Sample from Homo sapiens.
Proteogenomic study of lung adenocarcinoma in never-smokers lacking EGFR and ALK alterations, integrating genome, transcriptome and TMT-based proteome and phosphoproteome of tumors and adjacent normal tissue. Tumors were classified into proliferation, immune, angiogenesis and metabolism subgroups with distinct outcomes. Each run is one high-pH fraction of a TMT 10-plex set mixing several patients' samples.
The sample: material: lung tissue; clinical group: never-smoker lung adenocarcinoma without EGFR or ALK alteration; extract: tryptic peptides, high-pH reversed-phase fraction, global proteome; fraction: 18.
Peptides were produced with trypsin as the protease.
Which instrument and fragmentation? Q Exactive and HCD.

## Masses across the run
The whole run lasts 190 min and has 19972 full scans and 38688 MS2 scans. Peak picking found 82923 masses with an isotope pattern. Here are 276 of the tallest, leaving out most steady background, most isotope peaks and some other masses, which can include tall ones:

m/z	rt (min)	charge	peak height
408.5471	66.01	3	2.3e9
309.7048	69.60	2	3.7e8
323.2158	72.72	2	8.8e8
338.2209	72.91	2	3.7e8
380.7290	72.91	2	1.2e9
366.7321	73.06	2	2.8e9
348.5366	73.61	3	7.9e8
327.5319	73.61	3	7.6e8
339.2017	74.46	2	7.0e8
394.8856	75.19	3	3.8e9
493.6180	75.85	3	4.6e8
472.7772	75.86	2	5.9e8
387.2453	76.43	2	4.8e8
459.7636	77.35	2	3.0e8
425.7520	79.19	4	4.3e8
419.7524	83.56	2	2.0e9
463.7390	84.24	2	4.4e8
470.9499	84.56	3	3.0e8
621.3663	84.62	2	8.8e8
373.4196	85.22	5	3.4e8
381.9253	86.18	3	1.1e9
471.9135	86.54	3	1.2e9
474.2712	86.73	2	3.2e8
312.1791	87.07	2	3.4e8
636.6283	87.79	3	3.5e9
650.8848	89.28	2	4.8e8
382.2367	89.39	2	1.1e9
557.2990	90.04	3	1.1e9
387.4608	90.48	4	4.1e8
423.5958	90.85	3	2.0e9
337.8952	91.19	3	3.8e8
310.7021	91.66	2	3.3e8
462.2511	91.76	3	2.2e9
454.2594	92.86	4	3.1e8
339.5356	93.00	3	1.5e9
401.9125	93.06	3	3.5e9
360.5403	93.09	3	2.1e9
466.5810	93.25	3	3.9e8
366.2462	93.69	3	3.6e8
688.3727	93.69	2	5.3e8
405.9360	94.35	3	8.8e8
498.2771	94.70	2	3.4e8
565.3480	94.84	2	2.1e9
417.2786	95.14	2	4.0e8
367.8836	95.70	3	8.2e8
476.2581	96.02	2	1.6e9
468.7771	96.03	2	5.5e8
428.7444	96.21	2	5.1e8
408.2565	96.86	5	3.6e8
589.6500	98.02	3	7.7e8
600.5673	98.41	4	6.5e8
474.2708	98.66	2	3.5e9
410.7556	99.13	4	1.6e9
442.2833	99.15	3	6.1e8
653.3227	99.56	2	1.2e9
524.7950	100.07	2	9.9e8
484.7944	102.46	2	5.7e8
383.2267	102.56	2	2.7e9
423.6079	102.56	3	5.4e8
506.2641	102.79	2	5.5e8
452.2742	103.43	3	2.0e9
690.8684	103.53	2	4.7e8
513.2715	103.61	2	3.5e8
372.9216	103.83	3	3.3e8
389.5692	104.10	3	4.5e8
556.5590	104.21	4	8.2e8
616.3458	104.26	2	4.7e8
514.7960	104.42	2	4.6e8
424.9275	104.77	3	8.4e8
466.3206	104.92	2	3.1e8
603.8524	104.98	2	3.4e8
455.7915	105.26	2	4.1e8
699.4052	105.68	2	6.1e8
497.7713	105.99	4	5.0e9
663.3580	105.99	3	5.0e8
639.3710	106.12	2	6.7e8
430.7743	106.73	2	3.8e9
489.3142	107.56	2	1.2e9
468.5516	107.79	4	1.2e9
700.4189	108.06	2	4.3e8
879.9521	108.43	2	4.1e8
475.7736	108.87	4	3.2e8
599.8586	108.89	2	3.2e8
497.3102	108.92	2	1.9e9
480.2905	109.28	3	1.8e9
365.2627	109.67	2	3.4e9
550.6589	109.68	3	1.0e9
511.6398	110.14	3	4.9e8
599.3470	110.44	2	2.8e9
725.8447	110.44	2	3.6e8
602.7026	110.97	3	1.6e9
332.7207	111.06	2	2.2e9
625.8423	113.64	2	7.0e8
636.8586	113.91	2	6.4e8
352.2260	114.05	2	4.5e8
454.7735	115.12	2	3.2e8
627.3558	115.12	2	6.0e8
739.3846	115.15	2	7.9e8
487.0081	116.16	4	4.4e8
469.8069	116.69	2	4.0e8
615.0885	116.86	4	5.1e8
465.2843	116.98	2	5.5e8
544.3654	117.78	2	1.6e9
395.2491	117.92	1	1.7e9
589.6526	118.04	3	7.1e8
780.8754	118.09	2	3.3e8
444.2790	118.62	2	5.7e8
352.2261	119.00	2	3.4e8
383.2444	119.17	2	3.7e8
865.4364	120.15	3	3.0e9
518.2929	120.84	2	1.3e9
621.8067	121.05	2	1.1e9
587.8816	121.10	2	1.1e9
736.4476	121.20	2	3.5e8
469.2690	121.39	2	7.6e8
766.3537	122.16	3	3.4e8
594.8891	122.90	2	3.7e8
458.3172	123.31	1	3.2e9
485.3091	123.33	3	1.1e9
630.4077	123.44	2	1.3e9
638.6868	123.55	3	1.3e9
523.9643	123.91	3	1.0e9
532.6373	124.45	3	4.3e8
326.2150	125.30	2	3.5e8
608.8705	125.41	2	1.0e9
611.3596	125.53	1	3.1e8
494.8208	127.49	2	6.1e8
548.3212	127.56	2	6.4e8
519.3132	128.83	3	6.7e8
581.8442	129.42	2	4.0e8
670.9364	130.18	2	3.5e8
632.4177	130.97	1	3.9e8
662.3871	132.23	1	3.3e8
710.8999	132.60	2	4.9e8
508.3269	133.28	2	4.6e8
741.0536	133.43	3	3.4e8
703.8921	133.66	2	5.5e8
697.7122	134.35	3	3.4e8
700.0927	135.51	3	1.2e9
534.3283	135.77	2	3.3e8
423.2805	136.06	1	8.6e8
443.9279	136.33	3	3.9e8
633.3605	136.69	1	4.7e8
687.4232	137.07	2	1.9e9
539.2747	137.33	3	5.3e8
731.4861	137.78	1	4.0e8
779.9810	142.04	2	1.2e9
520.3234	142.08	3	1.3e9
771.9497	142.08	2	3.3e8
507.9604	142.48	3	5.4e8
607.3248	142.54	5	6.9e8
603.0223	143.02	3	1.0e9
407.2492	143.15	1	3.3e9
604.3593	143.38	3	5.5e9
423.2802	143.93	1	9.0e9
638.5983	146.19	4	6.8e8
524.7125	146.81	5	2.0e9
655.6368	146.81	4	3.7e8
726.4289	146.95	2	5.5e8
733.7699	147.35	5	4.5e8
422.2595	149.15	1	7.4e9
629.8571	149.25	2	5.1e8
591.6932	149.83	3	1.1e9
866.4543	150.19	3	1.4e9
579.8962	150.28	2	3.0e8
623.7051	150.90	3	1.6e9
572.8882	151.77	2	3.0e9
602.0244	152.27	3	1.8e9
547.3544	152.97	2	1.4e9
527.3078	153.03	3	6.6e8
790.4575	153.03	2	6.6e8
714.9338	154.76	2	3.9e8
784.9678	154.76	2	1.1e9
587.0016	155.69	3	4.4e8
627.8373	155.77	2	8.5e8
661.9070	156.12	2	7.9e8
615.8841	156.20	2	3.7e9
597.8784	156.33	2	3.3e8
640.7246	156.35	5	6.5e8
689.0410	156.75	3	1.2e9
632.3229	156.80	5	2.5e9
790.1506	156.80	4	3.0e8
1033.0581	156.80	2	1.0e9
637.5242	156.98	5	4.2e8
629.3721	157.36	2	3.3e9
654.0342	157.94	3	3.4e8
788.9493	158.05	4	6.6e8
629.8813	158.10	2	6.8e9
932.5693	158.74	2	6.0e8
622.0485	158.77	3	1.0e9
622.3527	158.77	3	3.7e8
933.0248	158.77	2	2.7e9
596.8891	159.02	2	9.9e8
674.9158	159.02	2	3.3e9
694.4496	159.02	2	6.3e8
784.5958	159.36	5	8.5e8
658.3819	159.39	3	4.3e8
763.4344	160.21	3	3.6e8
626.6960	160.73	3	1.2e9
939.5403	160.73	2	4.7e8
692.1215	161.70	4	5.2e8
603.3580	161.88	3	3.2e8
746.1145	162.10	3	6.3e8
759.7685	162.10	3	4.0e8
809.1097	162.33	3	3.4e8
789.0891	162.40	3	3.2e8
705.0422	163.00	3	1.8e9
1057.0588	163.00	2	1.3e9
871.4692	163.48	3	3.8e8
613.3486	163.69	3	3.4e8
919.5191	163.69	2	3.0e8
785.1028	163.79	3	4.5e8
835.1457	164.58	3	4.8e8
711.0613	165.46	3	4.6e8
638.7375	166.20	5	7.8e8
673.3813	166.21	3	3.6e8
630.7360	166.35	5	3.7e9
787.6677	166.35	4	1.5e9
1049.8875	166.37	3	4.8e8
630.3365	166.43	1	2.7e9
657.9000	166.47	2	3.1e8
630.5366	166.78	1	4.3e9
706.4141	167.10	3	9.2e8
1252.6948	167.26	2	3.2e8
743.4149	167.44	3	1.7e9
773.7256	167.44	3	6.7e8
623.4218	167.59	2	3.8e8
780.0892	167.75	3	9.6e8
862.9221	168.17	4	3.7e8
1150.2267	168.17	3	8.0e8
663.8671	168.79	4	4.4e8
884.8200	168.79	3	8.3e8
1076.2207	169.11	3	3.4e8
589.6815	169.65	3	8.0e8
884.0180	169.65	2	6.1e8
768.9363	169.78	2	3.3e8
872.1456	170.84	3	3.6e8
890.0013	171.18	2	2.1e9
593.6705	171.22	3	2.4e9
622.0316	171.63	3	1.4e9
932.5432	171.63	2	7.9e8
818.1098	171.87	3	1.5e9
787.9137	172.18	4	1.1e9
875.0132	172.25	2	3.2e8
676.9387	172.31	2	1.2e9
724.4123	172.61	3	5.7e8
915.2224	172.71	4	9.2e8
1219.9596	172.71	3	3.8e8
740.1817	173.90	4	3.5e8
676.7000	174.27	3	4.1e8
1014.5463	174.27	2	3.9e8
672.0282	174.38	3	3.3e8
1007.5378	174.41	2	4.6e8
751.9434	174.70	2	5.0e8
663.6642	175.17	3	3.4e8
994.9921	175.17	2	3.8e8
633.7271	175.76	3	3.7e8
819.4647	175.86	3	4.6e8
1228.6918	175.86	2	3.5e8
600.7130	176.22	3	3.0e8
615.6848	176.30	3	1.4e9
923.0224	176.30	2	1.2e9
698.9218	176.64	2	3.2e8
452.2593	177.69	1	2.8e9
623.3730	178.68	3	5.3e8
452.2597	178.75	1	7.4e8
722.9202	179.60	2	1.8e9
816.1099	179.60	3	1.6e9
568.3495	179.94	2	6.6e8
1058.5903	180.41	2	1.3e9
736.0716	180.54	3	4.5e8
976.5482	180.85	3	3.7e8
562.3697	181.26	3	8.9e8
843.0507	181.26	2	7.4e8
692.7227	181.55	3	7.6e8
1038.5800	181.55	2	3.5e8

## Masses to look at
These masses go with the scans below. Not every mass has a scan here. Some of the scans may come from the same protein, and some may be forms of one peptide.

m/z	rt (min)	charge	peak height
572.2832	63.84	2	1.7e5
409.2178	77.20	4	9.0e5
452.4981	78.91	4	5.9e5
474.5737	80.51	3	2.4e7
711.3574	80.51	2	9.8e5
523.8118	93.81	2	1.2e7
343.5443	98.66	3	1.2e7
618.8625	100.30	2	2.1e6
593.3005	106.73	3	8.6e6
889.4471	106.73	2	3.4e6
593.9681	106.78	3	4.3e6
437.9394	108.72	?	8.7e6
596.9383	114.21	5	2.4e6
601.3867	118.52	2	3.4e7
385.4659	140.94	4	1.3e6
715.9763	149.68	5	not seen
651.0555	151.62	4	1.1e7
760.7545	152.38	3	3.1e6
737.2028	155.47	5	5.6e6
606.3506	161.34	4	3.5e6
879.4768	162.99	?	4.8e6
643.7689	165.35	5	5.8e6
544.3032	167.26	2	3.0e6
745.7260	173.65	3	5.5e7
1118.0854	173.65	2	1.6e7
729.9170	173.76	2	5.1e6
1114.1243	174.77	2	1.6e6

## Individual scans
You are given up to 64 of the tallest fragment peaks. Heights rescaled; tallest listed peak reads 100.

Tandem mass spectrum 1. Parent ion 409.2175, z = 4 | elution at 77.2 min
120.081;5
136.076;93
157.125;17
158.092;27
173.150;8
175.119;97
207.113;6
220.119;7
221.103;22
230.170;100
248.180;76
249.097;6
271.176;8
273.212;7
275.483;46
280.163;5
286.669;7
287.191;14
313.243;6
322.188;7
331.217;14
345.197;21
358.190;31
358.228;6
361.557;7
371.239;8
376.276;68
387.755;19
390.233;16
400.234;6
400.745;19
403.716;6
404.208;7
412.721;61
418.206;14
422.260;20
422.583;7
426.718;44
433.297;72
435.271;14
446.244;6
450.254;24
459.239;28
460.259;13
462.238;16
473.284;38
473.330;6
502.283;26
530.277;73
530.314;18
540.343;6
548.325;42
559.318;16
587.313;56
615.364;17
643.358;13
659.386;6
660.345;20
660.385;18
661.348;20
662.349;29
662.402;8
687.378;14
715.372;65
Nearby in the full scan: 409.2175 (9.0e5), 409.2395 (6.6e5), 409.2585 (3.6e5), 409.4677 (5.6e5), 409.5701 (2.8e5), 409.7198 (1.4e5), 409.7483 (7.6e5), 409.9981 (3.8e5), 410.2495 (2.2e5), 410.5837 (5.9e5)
Annotated peaks: 230.170 [tag ion], 136.076 [Y immonium], 433.297 [y2], 376.276 [y1], 715.372 [b4], 587.313 [b3], 426.718 [b5 2+], 548.325 [y3], 358.190 [b4 2+], 450.254 [b2], 422.260 [a2], 530.314 [y3-H2O], 462.238 [b6 2+], 559.318 [a3], 287.191 [b1], 687.378 [a4], 418.206 [b5-NH3 2+]
Hits:
1. [TMT6plex]-GYHQHAYDGK[TMT6plex] (prob. 99%)
From: HLA class I histocompatibility antigen, alpha chain F (HLA-F, P30511)

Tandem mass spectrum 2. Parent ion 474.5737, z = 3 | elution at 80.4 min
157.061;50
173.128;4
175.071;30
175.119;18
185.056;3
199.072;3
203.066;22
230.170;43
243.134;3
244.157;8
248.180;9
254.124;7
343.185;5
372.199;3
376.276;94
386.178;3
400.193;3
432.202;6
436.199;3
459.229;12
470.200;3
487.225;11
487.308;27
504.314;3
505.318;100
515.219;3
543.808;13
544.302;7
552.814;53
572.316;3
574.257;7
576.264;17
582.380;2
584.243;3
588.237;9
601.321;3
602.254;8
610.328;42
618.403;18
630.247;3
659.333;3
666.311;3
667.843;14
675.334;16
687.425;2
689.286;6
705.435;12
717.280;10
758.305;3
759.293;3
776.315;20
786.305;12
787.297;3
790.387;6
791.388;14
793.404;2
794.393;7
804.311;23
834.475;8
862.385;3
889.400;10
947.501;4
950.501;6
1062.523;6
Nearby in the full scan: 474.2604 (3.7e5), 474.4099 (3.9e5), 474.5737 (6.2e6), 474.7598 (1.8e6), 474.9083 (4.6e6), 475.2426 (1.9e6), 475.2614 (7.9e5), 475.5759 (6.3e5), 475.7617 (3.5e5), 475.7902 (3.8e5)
Annotated peaks: 505.318 [y2], 376.276 [y1], 552.814 [y7 2+], 230.170 [tag ion], 610.328 [y8 2+], 175.071 [a2], 487.308 [y2-H2O], 804.311 [b7], 203.066 [b2], 776.315 [a7], 618.403 [y3], 667.843 [y9 2+], 543.808 [y7-H2O 2+], 705.435 [y4], 786.305 [b7-H2O], 487.225 [internal NRES], 717.280 [b6], 588.237 [b5], 244.157 [y2-H2O 2+], 834.475 [y5], 544.302 [y7-NH3 2+], 689.286 [a6], 515.219 [internal DNRE], 601.321 [y8-H2O 2+], 185.056 [b2-H2O], 386.178 [internal DNR], 659.333 [y9-NH3 2+], 243.134 [internal LE], 400.193 [internal NRE], 687.425 [y4-H2O]
Hits:
1. SDDNRESLEK[TMT6plex] (prob. 99%)
From: UMP-CMP kinase (CMPK1, P30085)

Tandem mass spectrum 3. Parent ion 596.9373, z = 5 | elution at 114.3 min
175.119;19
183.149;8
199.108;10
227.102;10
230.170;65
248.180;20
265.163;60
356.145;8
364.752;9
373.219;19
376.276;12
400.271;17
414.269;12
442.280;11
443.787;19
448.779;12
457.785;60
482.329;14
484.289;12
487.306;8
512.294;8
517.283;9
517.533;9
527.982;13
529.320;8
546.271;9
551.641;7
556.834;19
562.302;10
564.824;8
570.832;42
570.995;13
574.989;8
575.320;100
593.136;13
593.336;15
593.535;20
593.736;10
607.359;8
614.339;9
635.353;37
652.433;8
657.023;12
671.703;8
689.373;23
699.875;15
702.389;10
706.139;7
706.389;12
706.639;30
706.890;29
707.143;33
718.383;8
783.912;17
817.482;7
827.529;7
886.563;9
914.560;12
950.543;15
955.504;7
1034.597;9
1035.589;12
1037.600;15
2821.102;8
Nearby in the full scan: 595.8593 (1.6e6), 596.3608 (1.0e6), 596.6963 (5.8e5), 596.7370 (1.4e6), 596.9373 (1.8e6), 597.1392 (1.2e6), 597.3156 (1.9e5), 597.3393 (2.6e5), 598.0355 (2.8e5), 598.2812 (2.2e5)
Annotated peaks: 230.170 [tag ion], 457.785 [b7 2+], 265.163 [y4 2+], 570.832 [b9 2+], 635.353 [b10 2+], 689.373 [y15 3+], 593.535 [prec-NH3 5+ isotope], 373.219 [y3], 175.119 [y1], 699.875 [b11 2+], 593.336 [prec-NH3 5+], 950.543 [y8-NH3], 482.329 [b2-NH3], 527.982 [y11 3+], 570.995 [y12 3+], 593.136 [prec-H2O 5+], 657.023 [y14 3+], 484.289 [y8 2+], 914.560 [b7], 448.779 [b7-H2O 2+], 414.269 [b6 2+], 442.280 [y9 3+], 199.108 [internal PT], 593.736 [prec-NH3 5+ 2nd isotope], 227.102 [internal PE], 886.563 [a7], 529.320 [y4], 671.703 [b14 3+], 652.433 [b4-NH3], 356.145 [internal PEE], 512.294 [y4-NH3], 487.306 [internal EK[TMT6plex]], 718.383 [y16 3+], 827.529 [b6]
Hits:
1. [TMT6plex]-RILGSASPEEEQEK[TMT6plex]PILDRPTR at M+1 (prob. 95%)
From: SUZ RNA-binding domain-containing (SZRD1, Q7Z422)

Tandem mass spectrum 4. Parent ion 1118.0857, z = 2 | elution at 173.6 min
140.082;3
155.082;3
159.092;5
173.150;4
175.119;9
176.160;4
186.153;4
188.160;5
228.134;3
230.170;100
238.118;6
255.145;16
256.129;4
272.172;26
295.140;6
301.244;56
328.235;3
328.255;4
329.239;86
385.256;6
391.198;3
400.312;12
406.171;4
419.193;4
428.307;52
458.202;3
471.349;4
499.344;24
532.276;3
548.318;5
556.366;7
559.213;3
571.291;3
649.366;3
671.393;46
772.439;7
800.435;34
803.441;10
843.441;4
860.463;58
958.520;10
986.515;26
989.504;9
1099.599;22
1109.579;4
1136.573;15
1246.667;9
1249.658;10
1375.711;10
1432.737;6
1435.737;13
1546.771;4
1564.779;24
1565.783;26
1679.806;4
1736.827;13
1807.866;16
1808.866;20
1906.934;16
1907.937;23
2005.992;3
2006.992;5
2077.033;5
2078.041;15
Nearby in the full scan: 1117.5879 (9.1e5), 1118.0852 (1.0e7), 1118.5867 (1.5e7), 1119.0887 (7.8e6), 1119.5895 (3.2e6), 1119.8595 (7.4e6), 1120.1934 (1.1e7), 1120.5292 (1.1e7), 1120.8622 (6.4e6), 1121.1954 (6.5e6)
Annotated peaks: 230.170 [tag ion], 329.239 [b1], 860.463 [y8], 301.244 [a1], 428.307 [b2], 671.393 [b5], 800.435 [b6], 272.172 [y2], 986.515 [b7], 1565.783 [y13 isotope], 1564.779 [y13], 499.344 [b3], 1907.937 [y17 isotope], 1099.599 [b8], 1808.866 [y16 isotope], 1906.934 [y17], 1807.866 [y16], 255.145 [y2-NH3], 1136.573 [y10], 1736.827 [y15], 1435.737 [y12], 400.312 [a2], 1249.658 [y11], 803.441 [y7], 958.520 [a7], 1375.711 [b10], 175.119 [y1], 989.504 [y9], 1246.667 [b9], 772.439 [a6], 556.366 [b4], 1432.737 [b11], 238.118 [internal PGT-H2O], 385.256 [y3], 159.092 [W immonium], 548.318 [y4], 1109.579 [prec-NH3 2+], 843.441 [y8-NH3], 1679.806 [y14], 471.349 [a3], 256.129 [internal PGT], 419.193 [internal PGTY], 1546.771 [y13-H2O], 649.366 [y5], 155.082 [internal GP], 532.276 [internal PGTYI], 228.134 [internal VAG]
Hits:
1. [TMT6plex]-VVAGDEWLFEGPGTYIPR (prob. 99%)
From: Major vault protein (MVP, Q14764)

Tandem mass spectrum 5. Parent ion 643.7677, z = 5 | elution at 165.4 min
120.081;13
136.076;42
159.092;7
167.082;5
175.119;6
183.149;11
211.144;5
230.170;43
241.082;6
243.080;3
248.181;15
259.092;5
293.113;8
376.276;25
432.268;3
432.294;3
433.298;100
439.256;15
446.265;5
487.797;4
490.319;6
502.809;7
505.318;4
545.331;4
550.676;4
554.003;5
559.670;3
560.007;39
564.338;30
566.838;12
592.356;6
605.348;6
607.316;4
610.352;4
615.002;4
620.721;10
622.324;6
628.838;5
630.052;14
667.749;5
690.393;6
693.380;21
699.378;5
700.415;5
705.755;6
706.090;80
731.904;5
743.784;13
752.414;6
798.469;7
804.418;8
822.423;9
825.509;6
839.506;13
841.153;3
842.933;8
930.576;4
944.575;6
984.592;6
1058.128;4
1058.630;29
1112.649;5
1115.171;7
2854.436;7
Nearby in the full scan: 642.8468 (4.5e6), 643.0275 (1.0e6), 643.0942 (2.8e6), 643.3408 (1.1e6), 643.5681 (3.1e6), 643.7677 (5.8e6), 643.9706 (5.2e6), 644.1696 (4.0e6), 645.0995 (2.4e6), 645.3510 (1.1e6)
Annotated peaks: 433.298 [y2], 706.090 [b14 3+], 230.170 [tag ion], 136.076 [Y immonium], 560.007 [b10 3+], 564.338 [y3], 1058.630 [b14 2+], 376.276 [y1], 693.380 [y4], 439.256 [internal PIID], 630.052 [b12 3+], 743.784 [b15 3+], 839.506 [b10 2+], 566.838 [b7 2+], 183.149 [internal PI-CO], 822.423 [y5], 804.418 [y5-H2O], 293.113 [internal YE], 502.809 [b6 2+], 1115.171 [b15 2+], 241.082 [internal EE-H2O], 944.575 [b12 2+], 592.356 [b11 3+], 446.265 [b5 2+], 667.749 [b13 3+], 259.092 [internal EE], 211.144 [internal PI], 610.352 [b8 2+], 841.153 [b17 3+]
Hits:
1. [TMT6plex]-RIQTYLQSTK[TMT6plex]PIIDLYEEMGK[TMT6plex] at M+1 (prob. 99%)
From: UMP-CMP kinase (CMPK1, P30085)

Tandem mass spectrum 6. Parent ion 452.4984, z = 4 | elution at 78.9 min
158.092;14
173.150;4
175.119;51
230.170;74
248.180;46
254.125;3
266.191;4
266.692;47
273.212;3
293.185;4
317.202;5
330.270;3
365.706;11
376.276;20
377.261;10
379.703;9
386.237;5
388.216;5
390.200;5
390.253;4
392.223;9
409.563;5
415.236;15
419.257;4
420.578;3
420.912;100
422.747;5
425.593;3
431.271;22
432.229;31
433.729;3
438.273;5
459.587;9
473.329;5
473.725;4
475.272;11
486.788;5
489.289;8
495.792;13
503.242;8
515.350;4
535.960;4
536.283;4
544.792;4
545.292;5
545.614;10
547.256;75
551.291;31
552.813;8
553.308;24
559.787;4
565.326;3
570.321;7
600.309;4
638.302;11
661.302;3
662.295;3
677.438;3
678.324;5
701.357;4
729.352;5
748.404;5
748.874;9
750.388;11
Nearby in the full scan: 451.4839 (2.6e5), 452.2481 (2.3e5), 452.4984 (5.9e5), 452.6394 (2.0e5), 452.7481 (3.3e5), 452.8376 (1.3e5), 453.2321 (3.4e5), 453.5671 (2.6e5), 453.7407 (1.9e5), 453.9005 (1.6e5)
Annotated peaks: 420.912 [y8 3+], 547.256 [b3], 230.170 [tag ion], 175.119 [y1], 266.692 [y2 2+], 432.229 [b2], 431.271 [y5 2+], 158.092 [y1-NH3], 495.792 [y6 2+], 638.302 [b9 2+], 486.788 [y6-H2O 2+], 317.202 [b1], 515.350 [y2-NH3], 473.725 [b6 2+], 565.326 [y7-NH3 2+], 661.302 [b4]
Hits:
1. [TMT6plex]-SDDNRESLEK[TMT6plex]R (prob. 99%)
From: UMP-CMP kinase (CMPK1, P30085)

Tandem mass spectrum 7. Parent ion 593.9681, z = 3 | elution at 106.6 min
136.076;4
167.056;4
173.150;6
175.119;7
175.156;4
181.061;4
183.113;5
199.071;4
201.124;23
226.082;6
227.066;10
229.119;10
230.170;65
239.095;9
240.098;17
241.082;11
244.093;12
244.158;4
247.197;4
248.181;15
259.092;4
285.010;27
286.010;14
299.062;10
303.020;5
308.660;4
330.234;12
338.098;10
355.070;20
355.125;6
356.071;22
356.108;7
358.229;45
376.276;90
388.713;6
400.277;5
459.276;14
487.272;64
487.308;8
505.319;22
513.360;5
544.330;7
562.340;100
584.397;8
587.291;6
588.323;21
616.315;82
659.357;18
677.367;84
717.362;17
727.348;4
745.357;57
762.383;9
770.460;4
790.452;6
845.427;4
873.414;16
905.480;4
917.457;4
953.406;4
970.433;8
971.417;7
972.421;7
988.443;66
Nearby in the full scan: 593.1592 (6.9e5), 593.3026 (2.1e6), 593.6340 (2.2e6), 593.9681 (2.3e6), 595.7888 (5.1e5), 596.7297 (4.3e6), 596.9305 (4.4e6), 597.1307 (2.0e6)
Annotated peaks: 562.340 [y3], 376.276 [y1], 677.367 [y4], 616.315 [b3], 988.443 [b6], 230.170 [tag ion], 487.272 [b2], 745.357 [b4], 358.229 [b1], 201.124 [internal DL-CO], 505.319 [y2], 588.323 [a3], 659.357 [y4-H2O], 717.362 [a4], 873.414 [b5], 459.276 [a2], 244.093 [internal QD], 330.234 [a1], 241.082 [internal EE-H2O], 229.119 [internal DL], 970.433 [b6-H2O], 487.308 [y2-H2O], 972.421 [b6-NH3 isotope], 544.330 [y3-H2O], 971.417 [b6-NH3], 587.291 [prec-H2O 3+], 790.452 [y5], 727.348 [b4-H2O], 244.158 [y2-H2O 2+], 845.427 [a5], 259.092 [internal EE], 905.480 [y6]
Hits:
1. [TMT6plex]-QEEEQDLDGEK[TMT6plex] at M+2 (prob. 99%)
From: Matrix-remodeling-associated protein 7 (MXRA7, P84157)

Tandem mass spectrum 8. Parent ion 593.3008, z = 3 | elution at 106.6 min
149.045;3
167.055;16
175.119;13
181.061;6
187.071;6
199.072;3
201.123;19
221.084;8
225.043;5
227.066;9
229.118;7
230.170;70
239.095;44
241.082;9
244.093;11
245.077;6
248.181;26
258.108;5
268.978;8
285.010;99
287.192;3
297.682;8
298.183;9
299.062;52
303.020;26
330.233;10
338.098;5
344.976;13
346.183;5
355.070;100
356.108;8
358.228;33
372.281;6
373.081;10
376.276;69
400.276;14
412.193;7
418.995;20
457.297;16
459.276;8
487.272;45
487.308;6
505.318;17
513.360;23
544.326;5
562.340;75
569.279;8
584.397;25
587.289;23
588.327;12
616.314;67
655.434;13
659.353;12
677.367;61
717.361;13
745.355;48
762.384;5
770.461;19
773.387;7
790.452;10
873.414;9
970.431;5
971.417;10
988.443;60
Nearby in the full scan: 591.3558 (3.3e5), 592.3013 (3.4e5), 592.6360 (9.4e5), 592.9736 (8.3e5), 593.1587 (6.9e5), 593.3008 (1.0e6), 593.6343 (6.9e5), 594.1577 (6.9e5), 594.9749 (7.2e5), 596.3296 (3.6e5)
Annotated peaks: 562.340 [y3], 230.170 [tag ion], 376.276 [y1], 616.314 [b3], 677.367 [y4], 988.443 [b6], 745.355 [b4], 487.272 [b2], 358.228 [b1], 201.123 [internal DL-CO], 505.318 [y2], 717.361 [a4], 659.353 [y4-H2O], 244.093 [internal QD], 971.417 [b6-NH3], 790.452 [y5], 330.233 [a1], 873.414 [b5], 459.276 [a2], 229.118 [internal DL], 487.308 [y2-H2O], 187.071 [internal GE], 258.108 [internal EQ], 970.431 [b6-H2O], 544.326 [y3-H2O]
Hits:
1. [TMT6plex]-QEEEQDLDGEK[TMT6plex] (prob. 99%)
From: Matrix-remodeling-associated protein 7 (MXRA7, P84157)

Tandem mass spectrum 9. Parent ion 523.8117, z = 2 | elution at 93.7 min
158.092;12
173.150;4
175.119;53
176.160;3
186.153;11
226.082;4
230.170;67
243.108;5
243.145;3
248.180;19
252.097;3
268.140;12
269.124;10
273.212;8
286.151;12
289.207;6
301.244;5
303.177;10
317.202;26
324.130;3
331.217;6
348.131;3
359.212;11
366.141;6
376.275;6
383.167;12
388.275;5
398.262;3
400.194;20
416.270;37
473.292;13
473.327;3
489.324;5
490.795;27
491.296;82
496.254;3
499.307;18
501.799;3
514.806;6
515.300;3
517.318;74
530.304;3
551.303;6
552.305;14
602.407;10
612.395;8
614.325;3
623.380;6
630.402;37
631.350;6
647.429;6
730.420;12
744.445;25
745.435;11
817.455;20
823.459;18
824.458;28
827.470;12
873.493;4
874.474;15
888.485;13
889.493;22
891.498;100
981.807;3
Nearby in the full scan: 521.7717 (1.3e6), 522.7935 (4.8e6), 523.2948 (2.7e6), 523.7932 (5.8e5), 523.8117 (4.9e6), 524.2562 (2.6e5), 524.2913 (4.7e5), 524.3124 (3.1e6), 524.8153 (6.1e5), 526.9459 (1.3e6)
Annotated peaks: 517.318 [b3], 230.170 [tag ion], 175.119 [y1], 630.402 [b4], 416.270 [b2], 317.202 [b1], 744.445 [b5], 400.194 [y3-NH3], 499.307 [b3-H2O], 730.420 [y6], 158.092 [y1-NH3], 286.151 [y2-NH3], 602.407 [a4], 303.177 [y2], 612.395 [b4-H2O], 289.207 [a1], 631.350 [y5], 514.806 [prec-H2O 2+], 388.275 [a2], 489.324 [a3], 515.300 [prec-NH3 2+], 398.262 [b2-H2O], 614.325 [y5-NH3], 530.304 [y4]
Hits:
1. [TMT6plex]-SVTLNQR (prob. 99%)
From: Putative macrophage stimulating 1-like protein (MST1L, Q2TV78) (or a close relative)

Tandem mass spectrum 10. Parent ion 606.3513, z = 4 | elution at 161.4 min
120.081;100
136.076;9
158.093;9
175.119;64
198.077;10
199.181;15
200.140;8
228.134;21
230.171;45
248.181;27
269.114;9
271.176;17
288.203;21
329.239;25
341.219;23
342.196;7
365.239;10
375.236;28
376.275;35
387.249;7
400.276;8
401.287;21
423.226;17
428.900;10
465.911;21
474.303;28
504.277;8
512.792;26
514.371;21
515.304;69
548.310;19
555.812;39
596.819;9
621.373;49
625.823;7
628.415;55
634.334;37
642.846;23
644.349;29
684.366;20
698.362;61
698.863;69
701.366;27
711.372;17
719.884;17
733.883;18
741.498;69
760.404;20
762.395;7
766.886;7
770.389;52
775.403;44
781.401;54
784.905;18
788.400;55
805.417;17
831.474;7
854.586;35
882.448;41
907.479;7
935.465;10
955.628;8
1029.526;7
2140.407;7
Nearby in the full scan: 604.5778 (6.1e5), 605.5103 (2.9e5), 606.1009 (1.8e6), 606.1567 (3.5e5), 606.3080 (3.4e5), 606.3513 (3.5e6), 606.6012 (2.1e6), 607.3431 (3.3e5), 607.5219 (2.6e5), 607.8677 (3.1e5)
Annotated peaks: 698.863 [b11 2+ isotope], 741.498 [y6], 175.119 [y1], 698.362 [b11 2+], 628.415 [y5], 230.171 [tag ion], 775.403 [b13-H2O 2+], 634.334 [b10 2+], 854.586 [y7], 512.792 [b7 2+], 341.219 [internal LLN], 514.371 [y4], 288.203 [y2], 401.287 [y3], 465.911 [b11 3+], 548.310 [b8 2+], 733.883 [b12 2+], 271.176 [y2-NH3], 423.226 [b10 3+], 158.093 [y1-NH3], 596.819 [b9-H2O 2+], 504.277 [b7-NH3 2+], 955.628 [y8], 625.823 [b10-NH3 2+], 342.196 [b7 3+]
Hits:
1. [TMT6plex]-TATLRHDADGQATLLNLLLR at M+1 (prob. 99%)
From: 26S proteasome non-ATPase regulatory subunit 3 (PSMD3, O43242)

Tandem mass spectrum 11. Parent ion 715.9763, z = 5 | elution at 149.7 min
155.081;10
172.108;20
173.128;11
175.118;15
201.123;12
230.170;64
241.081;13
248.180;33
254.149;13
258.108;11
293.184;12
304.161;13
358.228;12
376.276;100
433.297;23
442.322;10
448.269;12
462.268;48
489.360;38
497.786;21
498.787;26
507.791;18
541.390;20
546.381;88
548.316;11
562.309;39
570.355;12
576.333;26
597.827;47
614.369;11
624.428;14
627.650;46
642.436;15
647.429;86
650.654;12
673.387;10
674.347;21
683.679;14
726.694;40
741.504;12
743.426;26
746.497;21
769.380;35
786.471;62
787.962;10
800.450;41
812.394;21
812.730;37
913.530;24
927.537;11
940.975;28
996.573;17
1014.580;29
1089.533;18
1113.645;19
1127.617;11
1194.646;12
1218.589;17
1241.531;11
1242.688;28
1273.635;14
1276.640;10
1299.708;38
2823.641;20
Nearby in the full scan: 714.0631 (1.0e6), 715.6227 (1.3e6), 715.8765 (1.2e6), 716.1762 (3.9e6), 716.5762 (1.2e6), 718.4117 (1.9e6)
Annotated peaks: nothing assigned
Hits: no confident match

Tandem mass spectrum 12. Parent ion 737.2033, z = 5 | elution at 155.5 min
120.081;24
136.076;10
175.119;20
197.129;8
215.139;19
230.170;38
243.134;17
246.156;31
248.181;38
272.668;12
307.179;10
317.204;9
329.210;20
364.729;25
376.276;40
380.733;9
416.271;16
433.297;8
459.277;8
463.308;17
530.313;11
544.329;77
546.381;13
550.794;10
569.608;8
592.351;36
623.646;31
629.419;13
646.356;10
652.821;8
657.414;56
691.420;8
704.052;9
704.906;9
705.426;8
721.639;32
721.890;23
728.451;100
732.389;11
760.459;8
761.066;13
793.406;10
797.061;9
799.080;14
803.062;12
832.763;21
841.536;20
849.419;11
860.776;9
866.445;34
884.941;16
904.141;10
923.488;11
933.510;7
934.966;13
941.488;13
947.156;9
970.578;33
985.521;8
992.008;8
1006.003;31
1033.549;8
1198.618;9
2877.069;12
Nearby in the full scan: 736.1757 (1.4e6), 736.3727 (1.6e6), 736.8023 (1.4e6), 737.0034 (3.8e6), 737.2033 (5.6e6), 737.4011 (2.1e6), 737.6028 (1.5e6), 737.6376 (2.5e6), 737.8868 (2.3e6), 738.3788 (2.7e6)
Annotated peaks: 728.451 [b5], 544.329 [b3], 657.414 [b4], 230.170 [tag ion], 866.445 [y21 3+], 970.578 [b7], 246.156 [y2], 832.763 [y20 3+], 841.536 [b6], 175.119 [y1], 215.139 [internal IT], 243.134 [internal IE], 416.271 [b2], 799.080 [y19 3+], 629.419 [a4], 761.066 [y18 3+], 550.794 [y9 2+], 904.141 [y22 3+], 646.356 [y15 3+], 317.204 [b1], 947.156 [y23 3+], 1033.549 [y16 2+], 197.129 [internal IT-H2O], 933.510 [y14 2+]
Hits:
1. [TMT6plex]-SVQLAIEITTNSQEAAAK[TMT6plex]HEAQRLEQEAR at M+2 (prob. 95%)
From: Major vault protein (MVP, Q14764)

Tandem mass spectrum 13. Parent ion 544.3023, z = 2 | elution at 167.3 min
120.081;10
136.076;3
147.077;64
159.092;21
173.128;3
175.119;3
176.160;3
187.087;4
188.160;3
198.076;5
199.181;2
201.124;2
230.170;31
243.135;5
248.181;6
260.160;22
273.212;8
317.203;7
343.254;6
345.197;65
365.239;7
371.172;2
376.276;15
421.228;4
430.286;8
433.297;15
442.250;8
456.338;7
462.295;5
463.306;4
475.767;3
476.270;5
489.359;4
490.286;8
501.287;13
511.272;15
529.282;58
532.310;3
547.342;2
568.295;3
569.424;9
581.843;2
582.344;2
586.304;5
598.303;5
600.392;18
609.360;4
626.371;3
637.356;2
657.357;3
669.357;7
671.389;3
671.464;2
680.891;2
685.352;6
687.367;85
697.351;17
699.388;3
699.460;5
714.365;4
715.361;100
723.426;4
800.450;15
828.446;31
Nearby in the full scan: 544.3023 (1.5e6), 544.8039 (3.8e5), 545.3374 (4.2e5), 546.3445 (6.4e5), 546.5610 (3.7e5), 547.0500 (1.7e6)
Annotated peaks: 715.361 [b4], 687.367 [a4], 345.197 [b1], 147.077 [y1], 529.282 [b3], 828.446 [b5], 230.170 [tag ion], 260.160 [y2], 159.092 [W immonium], 697.351 [b4-H2O], 800.450 [a5], 511.272 [b3-H2O], 501.287 [a3], 442.250 [b2], 317.203 [a1], 243.135 [y2-NH3], 371.172 [internal PSW]
Hits:
1. [TMT6plex]-DPSWIIQ (prob. 98%)
From: Presequence protease, mitochondrial (PITRM1, Q5JRX3)

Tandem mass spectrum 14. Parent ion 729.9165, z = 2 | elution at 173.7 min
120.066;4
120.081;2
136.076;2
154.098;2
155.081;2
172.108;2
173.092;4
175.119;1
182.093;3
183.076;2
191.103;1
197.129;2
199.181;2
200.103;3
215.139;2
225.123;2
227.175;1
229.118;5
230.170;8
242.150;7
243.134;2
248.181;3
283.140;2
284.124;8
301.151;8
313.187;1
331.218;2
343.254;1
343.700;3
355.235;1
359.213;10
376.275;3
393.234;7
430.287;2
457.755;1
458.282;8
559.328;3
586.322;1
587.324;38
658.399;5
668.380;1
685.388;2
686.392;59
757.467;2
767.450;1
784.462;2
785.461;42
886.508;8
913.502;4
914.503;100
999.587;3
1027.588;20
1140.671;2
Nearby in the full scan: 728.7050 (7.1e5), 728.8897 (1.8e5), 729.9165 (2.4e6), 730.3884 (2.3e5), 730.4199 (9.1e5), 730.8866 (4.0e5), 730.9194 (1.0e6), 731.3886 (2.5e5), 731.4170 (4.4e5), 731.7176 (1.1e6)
Annotated peaks: 914.503 [b6], 686.392 [b4], 785.461 [b5], 587.324 [b3], 1027.588 [b7], 359.213 [b1], 458.282 [b2], 886.508 [a6], 301.151 [y3-H2O], 230.170 [tag ion], 242.150 [internal IQ], 229.118 [internal VE], 658.399 [a4], 173.092 [y2-H2O], 120.066 [y1], 200.103 [internal QA], 999.587 [a7], 559.328 [a3], 430.287 [a2], 757.467 [a5], 199.181 [internal II-CO], 331.218 [a1], 172.108 [internal QA-CO], 1140.671 [b8], 225.123 [internal EI-H2O], 215.139 [internal EI-CO], 243.134 [internal EI], 668.380 [b4-H2O], 227.175 [internal II], 191.103 [y2], 355.235 [internal IIQ], 313.187 [internal IQA], 767.450 [b5-H2O]
Hits:
1. [TMT6plex]-EVEVVEIIQAT (prob. 99%)
From: Major vault protein (MVP, Q14764)

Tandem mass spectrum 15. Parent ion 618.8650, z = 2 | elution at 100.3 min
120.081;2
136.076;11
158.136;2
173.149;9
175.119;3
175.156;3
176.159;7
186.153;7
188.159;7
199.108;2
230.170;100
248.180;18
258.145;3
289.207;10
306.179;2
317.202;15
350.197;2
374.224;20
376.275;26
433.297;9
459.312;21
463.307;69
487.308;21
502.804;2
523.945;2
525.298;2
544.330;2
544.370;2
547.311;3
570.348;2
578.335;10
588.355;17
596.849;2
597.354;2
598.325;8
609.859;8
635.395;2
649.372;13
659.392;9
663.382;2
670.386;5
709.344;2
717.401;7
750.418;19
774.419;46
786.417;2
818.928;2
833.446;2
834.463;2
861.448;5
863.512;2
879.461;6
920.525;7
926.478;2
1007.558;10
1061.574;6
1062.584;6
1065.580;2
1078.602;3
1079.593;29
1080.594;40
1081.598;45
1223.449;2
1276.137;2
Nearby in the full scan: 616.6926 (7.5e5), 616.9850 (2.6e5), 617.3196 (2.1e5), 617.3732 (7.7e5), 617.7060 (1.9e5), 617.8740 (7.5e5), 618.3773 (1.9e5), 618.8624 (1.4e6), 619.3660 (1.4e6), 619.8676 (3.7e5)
Annotated peaks: 230.170 [tag ion], 463.307 [y2], 774.419 [b6], 376.275 [y1], 459.312 [a3], 487.308 [b3], 374.224 [b2], 750.418 [y5], 588.355 [b4], 317.202 [b1], 649.372 [y4], 578.335 [y3], 289.207 [a1], 659.392 [b5], 609.859 [prec-H2O 2+], 920.525 [y7], 861.448 [b7], 570.348 [b4-H2O]
Hits:
1. [TMT6plex]-SGLTADSK[TMT6plex] (prob. 99%)
From: Bone morphogenetic protein 1 (BMP1, P13497)

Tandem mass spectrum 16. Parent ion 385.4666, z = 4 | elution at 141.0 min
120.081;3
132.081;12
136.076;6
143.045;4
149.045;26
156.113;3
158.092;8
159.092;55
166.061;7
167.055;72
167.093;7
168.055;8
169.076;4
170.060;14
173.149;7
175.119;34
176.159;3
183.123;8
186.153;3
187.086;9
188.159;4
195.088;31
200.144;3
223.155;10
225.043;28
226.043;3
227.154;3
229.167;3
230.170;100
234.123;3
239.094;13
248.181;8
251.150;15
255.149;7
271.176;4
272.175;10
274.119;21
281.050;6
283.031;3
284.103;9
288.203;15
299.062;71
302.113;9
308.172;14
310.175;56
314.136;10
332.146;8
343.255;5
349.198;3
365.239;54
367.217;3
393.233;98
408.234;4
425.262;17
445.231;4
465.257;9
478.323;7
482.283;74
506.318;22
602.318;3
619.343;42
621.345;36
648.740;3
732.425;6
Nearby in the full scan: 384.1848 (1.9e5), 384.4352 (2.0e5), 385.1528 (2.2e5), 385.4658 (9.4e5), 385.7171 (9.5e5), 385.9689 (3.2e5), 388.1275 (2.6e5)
Annotated peaks: 230.170 [tag ion], 393.233 [b1], 482.283 [y4], 310.175 [y5 2+], 159.092 [W immonium], 365.239 [a1], 619.343 [y5], 621.345 [b3], 175.119 [y1], 195.088 [internal HG], 506.318 [b2], 274.119 [internal DW-CO], 425.262 [y3], 251.150 [internal IH], 288.203 [y2], 308.172 [internal IHG], 223.155 [internal IH-CO], 465.257 [y4-NH3], 302.113 [internal DW], 158.092 [y1-NH3], 332.146 [internal HGH], 167.093 [internal HG-CO], 478.323 [a2], 136.076 [Y immonium], 732.425 [y6], 271.176 [y2-NH3], 445.231 [internal IHGH], 408.234 [y3-NH3], 602.318 [y5-NH3]
Hits:
1. [TMT6plex]-YLDWIHGHIR (prob. 99%)
From: Vitamin K-dependent protein C (PROC, P04070)

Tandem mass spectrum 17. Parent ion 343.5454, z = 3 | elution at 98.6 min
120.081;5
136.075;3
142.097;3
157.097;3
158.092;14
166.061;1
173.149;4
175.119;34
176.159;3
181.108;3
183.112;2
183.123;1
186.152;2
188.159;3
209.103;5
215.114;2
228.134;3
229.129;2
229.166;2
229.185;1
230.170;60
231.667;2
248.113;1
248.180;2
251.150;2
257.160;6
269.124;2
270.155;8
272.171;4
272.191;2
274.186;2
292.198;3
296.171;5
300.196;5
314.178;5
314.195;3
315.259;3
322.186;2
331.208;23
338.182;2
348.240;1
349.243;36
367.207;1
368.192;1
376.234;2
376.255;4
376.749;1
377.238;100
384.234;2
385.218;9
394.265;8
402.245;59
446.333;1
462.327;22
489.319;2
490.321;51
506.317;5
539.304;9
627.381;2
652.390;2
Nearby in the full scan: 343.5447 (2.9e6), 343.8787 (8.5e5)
Annotated peaks: 377.238 [b1], 230.170 [tag ion], 402.245 [y4], 490.321 [b2], 349.243 [a1], 175.119 [y1], 462.327 [a2], 158.092 [y1-NH3], 539.304 [y5], 385.218 [y4-NH3], 270.155 [y5 2+], 120.081 [F immonium], 228.134 [internal GIG], 314.195 [b3 2+], 652.390 [y6], 215.114 [y2-NH3], 384.234 [y4-H2O], 251.150 [internal IH], 627.381 [b3]
Hits:
1. [TMT6plex]-FIHGIGR (prob. 90%)
From: O-phosphoseryl-tRNA(Sec) selenium transferase (SEPSECS, Q9HD40)

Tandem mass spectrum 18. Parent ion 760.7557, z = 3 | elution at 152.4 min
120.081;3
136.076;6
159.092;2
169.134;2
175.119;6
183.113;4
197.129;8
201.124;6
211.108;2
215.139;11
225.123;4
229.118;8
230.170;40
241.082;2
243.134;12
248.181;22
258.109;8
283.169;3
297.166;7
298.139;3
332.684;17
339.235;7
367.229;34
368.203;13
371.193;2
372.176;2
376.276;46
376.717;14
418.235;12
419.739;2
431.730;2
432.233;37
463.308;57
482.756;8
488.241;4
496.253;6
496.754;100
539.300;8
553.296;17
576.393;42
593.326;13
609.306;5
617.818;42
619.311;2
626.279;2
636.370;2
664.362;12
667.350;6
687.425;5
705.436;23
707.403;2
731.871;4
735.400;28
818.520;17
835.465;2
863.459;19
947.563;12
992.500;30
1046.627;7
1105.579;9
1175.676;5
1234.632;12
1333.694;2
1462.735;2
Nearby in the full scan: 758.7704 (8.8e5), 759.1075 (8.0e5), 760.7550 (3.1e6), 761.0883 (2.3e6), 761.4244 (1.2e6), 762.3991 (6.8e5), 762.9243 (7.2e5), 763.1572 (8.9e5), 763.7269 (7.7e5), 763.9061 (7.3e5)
Annotated peaks: 496.754 [b7 2+], 463.308 [y2], 376.276 [y1], 617.818 [b9 2+], 576.393 [y3], 230.170 [tag ion], 432.233 [b6 2+], 367.229 [b1], 992.500 [b7], 735.400 [b5], 705.436 [y4], 863.459 [b6], 332.684 [b4 2+], 818.520 [y5], 553.296 [b8 2+], 593.326 [b3], 368.203 [b5 2+], 243.134 [internal EI], 1234.632 [b9], 947.563 [y6], 664.362 [b4], 215.139 [internal EI-CO], 1105.579 [b8], 229.118 [internal EV], 258.109 [internal QE], 297.166 [b3 2+], 1046.627 [y7], 339.235 [a1], 201.124 [internal LS], 667.350 [b10 2+], 1175.676 [y8], 609.306 [b9-NH3 2+], 687.425 [y4-H2O], 731.871 [b11 2+], 225.123 [internal EI-H2O], 488.241 [b7-NH3 2+], 183.113 [internal LS-H2O], 298.139 [internal PEA], 707.403 [a5], 636.370 [y9-NH3 2+], 626.279 [internal PEAAQE], 835.465 [y13-H2O 2+], 371.193 [internal QEI], 1333.694 [b10], 372.176 [internal EIE], 211.108 [internal EV-H2O], 1462.735 [b11]
Hits:
1. [TMT6plex]-HPEAAQEIEVELELSK[TMT6plex] (prob. 99%)
From: KIF-binding protein (KIFBP, Q96EK5)

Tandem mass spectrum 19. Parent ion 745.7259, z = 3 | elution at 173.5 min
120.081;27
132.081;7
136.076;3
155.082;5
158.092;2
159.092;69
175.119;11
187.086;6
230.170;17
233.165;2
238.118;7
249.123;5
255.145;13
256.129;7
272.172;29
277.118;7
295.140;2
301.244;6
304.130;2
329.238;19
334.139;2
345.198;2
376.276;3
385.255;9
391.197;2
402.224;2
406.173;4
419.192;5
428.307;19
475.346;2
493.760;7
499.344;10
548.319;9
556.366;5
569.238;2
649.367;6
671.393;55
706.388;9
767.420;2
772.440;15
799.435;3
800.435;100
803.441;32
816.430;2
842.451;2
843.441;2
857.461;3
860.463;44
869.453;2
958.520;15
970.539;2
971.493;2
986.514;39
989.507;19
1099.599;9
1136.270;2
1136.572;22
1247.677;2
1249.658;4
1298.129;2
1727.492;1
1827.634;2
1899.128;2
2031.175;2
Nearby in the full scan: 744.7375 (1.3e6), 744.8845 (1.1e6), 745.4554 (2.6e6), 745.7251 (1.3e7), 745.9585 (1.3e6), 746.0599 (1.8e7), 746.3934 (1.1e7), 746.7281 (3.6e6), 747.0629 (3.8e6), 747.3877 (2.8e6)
The same neutral mass as scan 4, in a different charge state and at about the same time. Shared peaks include scan 4's y3, y4, y5, y7, y8, y9, y10 and y11.
Annotated peaks: 800.435 [b6], 159.092 [W immonium], 671.393 [b5], 860.463 [y8], 986.514 [b7], 803.441 [y7], 272.172 [y2], 120.081 [F immonium], 1136.572 [y10], 428.307 [b2], 329.238 [b1], 989.507 [y9], 230.170 [tag ion], 772.440 [a6], 958.520 [a7], 255.145 [y2-NH3], 175.119 [y1], 499.344 [b3], 1099.599 [b8], 385.255 [y3], 548.319 [y4], 706.388 [y6], 277.118 [internal FE], 238.118 [internal PGT-H2O], 256.129 [internal PGT], 649.367 [y5], 301.244 [a1], 556.366 [b4], 249.123 [internal FE-CO], 155.082 [internal GP], 419.192 [internal PGTY], 1249.658 [y11], 136.076 [Y immonium], 843.441 [y8-NH3], 334.139 [internal FEG], 158.092 [y1-NH3], 842.451 [y8-H2O], 402.224 [y7 2+], 971.493 [y9-H2O]
Hits:
1. [TMT6plex]-VVAGDEWLFEGPGTYIPR (prob. 99%)
From: Major vault protein (MVP, Q14764)

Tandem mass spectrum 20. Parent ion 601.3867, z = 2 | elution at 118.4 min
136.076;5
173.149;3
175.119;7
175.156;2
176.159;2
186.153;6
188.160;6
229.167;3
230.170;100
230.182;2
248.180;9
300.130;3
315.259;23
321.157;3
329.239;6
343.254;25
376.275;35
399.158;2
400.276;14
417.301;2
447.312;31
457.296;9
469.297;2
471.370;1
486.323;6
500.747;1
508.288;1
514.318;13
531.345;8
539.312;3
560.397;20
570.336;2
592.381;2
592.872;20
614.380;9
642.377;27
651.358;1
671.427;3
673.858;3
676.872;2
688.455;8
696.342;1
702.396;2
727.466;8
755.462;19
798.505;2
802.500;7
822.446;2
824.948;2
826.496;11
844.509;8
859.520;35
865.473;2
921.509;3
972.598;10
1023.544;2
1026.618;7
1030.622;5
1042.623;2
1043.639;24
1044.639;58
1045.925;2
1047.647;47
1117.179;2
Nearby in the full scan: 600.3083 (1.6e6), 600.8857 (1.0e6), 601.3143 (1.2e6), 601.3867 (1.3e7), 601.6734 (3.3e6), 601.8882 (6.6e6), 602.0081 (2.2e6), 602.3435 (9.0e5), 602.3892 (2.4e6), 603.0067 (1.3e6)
Annotated peaks: 230.170 [tag ion], 859.520 [y6], 376.275 [y1], 447.312 [y2], 642.377 [b4], 343.254 [b1], 315.259 [a1], 592.872 [prec-NH3 2+], 560.397 [y3], 755.462 [b5], 400.276 [b2], 514.318 [b3], 826.496 [b6], 614.380 [a4], 727.466 [a5], 688.455 [y4], 802.500 [y5], 486.323 [a3], 300.130 [internal GNQ], 671.427 [y4-NH3], 592.381 [prec-H2O 2+], 798.505 [a6]
Hits:
1. [TMT6plex]-LGNQLAK[TMT6plex] (prob. 99%)
From: Presequence protease, mitochondrial (PITRM1, Q5JRX3)

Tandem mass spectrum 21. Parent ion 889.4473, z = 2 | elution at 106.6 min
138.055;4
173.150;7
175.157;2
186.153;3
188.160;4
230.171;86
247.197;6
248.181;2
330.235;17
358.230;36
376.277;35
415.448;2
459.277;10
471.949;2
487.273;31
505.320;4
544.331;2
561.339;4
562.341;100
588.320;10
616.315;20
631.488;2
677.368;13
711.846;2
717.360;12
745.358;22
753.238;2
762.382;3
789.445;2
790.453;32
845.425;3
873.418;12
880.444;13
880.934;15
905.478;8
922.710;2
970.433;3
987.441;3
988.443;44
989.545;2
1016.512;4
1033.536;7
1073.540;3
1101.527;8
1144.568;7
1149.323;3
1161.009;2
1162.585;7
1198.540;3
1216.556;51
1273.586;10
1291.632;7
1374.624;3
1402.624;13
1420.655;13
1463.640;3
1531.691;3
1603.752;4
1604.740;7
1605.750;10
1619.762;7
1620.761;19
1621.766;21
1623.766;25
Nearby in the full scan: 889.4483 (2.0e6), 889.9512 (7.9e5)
Same neutral mass as scan 8, at another charge and at about the same time. Shared peaks include scan 8's b4, b5, b6, y1, y2, y3, y4 and y5.
Annotated peaks: 562.341 [y3], 230.171 [tag ion], 1216.556 [b8], 988.443 [b6], 358.230 [b1], 376.277 [y1], 790.453 [y5], 487.273 [b2], 745.358 [b4], 616.315 [b3], 330.235 [a1], 880.934 [prec-NH3 2+], 677.368 [y4], 880.444 [prec-H2O 2+], 1402.624 [b10], 873.418 [b5], 717.360 [a4], 1273.586 [b9], 459.277 [a2], 588.320 [a3], 905.478 [y6], 1101.527 [b7], 1162.585 [y8], 1144.568 [y8-H2O], 1033.536 [y7], 1291.632 [y9], 505.320 [y2], 1016.512 [y7-NH3], 1198.540 [b8-H2O], 1073.540 [a7], 1374.624 [a10], 845.425 [a5], 970.433 [b6-H2O], 544.331 [y3-H2O]
Hits:
1. [TMT6plex]-QEEEQDLDGEK[TMT6plex] (prob. 99%)
From: Matrix-remodeling-associated protein 7 (MXRA7, P84157)

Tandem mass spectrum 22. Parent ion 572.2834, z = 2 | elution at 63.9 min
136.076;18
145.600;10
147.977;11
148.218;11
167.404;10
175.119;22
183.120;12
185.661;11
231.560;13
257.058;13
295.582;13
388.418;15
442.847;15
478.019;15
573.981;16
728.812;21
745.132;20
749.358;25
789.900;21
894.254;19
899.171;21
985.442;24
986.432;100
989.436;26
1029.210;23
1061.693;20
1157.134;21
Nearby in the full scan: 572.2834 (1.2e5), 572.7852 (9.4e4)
Annotated peaks: nothing assigned
Hits: no confident match

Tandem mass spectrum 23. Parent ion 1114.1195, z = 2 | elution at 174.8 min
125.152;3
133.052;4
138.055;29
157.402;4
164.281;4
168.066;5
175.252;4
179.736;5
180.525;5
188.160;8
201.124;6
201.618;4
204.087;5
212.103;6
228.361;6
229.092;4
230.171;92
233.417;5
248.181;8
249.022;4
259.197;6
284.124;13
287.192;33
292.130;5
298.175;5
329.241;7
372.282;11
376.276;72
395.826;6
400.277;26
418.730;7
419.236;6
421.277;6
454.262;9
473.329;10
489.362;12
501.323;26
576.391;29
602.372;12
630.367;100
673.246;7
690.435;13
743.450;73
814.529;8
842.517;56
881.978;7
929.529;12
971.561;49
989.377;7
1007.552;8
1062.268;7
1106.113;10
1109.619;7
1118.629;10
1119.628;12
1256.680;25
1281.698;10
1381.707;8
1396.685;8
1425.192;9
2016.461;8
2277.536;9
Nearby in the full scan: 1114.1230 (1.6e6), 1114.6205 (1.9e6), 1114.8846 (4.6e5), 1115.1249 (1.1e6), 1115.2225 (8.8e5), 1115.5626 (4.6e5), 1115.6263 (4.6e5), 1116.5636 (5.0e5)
Annotated peaks: 630.367 [b4], 230.171 [tag ion], 743.450 [b5], 376.276 [y1], 842.517 [b6], 971.561 [b7], 287.192 [b1], 576.391 [y3], 400.277 [b2], 501.323 [b3], 1256.680 [y8], 690.435 [y4], 929.529 [y6-NH3], 1119.628 [b8 isotope], 489.362 [y2], 602.372 [a4], 372.282 [a2], 473.329 [a3], 1281.698 [b9], 1118.629 [b8], 814.529 [a6], 1109.619 [y7], 201.124 [internal SL], 259.197 [a1], 292.130 [internal YQ]
Hits:
1. [TMT6plex]-GLTELVEFYQQNSLK[TMT6plex] (prob. 99%)
From: Proto-oncogene vav (VAV1, P15498)

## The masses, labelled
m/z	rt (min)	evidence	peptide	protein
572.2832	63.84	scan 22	unknown	-
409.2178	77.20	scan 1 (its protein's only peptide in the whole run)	[TMT6plex]-GYHQHAYDGK[TMT6plex]	HLA-F (rests on one peptide)
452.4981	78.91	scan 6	[TMT6plex]-SDDNRESLEK[TMT6plex]R	CMPK1
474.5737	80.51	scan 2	SDDNRESLEK[TMT6plex]	CMPK1
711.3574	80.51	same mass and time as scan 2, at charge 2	SDDNRESLEK[TMT6plex]	CMPK1
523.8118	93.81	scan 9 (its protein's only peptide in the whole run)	[TMT6plex]-SVTLNQR	MST1L (or a close relative) (rests on one peptide)
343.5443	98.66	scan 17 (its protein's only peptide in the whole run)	[TMT6plex]-FIHGIGR	SEPSECS (rests on one peptide)
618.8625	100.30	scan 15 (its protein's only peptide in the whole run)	[TMT6plex]-SGLTADSK[TMT6plex]	BMP1 (rests on one peptide)
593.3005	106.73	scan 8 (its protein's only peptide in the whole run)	[TMT6plex]-QEEEQDLDGEK[TMT6plex]	MXRA7 (rests on one peptide)
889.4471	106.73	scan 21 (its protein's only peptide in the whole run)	[TMT6plex]-QEEEQDLDGEK[TMT6plex]	MXRA7 (rests on one peptide)
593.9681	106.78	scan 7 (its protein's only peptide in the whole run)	[TMT6plex]-QEEEQDLDGEK[TMT6plex] at M+2	MXRA7 (rests on one peptide)
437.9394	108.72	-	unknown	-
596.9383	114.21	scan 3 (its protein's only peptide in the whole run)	[TMT6plex]-RILGSASPEEEQEK[TMT6plex]PILDRPTR at M+1	SZRD1 (rests on one peptide)
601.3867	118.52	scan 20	[TMT6plex]-LGNQLAK[TMT6plex]	PITRM1
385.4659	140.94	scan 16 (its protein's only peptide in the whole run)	[TMT6plex]-YLDWIHGHIR	PROC (rests on one peptide)
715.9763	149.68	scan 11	unknown	-
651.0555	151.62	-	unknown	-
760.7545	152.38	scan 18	[TMT6plex]-HPEAAQEIEVELELSK[TMT6plex]	KIFBP
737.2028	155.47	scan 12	[TMT6plex]-SVQLAIEITTNSQEAAAK[TMT6plex]HEAQRLEQEAR at M+2	MVP
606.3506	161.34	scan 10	[TMT6plex]-TATLRHDADGQATLLNLLLR at M+1	PSMD3
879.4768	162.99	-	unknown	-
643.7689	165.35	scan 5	[TMT6plex]-RIQTYLQSTK[TMT6plex]PIIDLYEEMGK[TMT6plex] at M+1	CMPK1
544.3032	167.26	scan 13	[TMT6plex]-DPSWIIQ	PITRM1
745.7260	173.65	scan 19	[TMT6plex]-VVAGDEWLFEGPGTYIPR	MVP
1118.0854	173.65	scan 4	[TMT6plex]-VVAGDEWLFEGPGTYIPR	MVP
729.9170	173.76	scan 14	[TMT6plex]-EVEVVEIIQAT	MVP
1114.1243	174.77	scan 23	[TMT6plex]-GLTELVEFYQQNSLK[TMT6plex]	VAV1

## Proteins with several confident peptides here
- Scans 2, 5 and 6: 3 peptides of UMP-CMP kinase (CMPK1, P30085). These scans cover residues 141-171 of its 196 residues.
- Scans 4, 12, 14 and 19: 3 peptides of Major vault protein (MVP, Q14764). These scans cover residues 137-154, 156-166 and 657-685 of its 893 residues.
- Scans 13 and 20: 2 peptides of Presequence protease, mitochondrial (PITRM1, Q5JRX3). These scans cover residues 467-473 and 1031-1037 of its 1037 residues.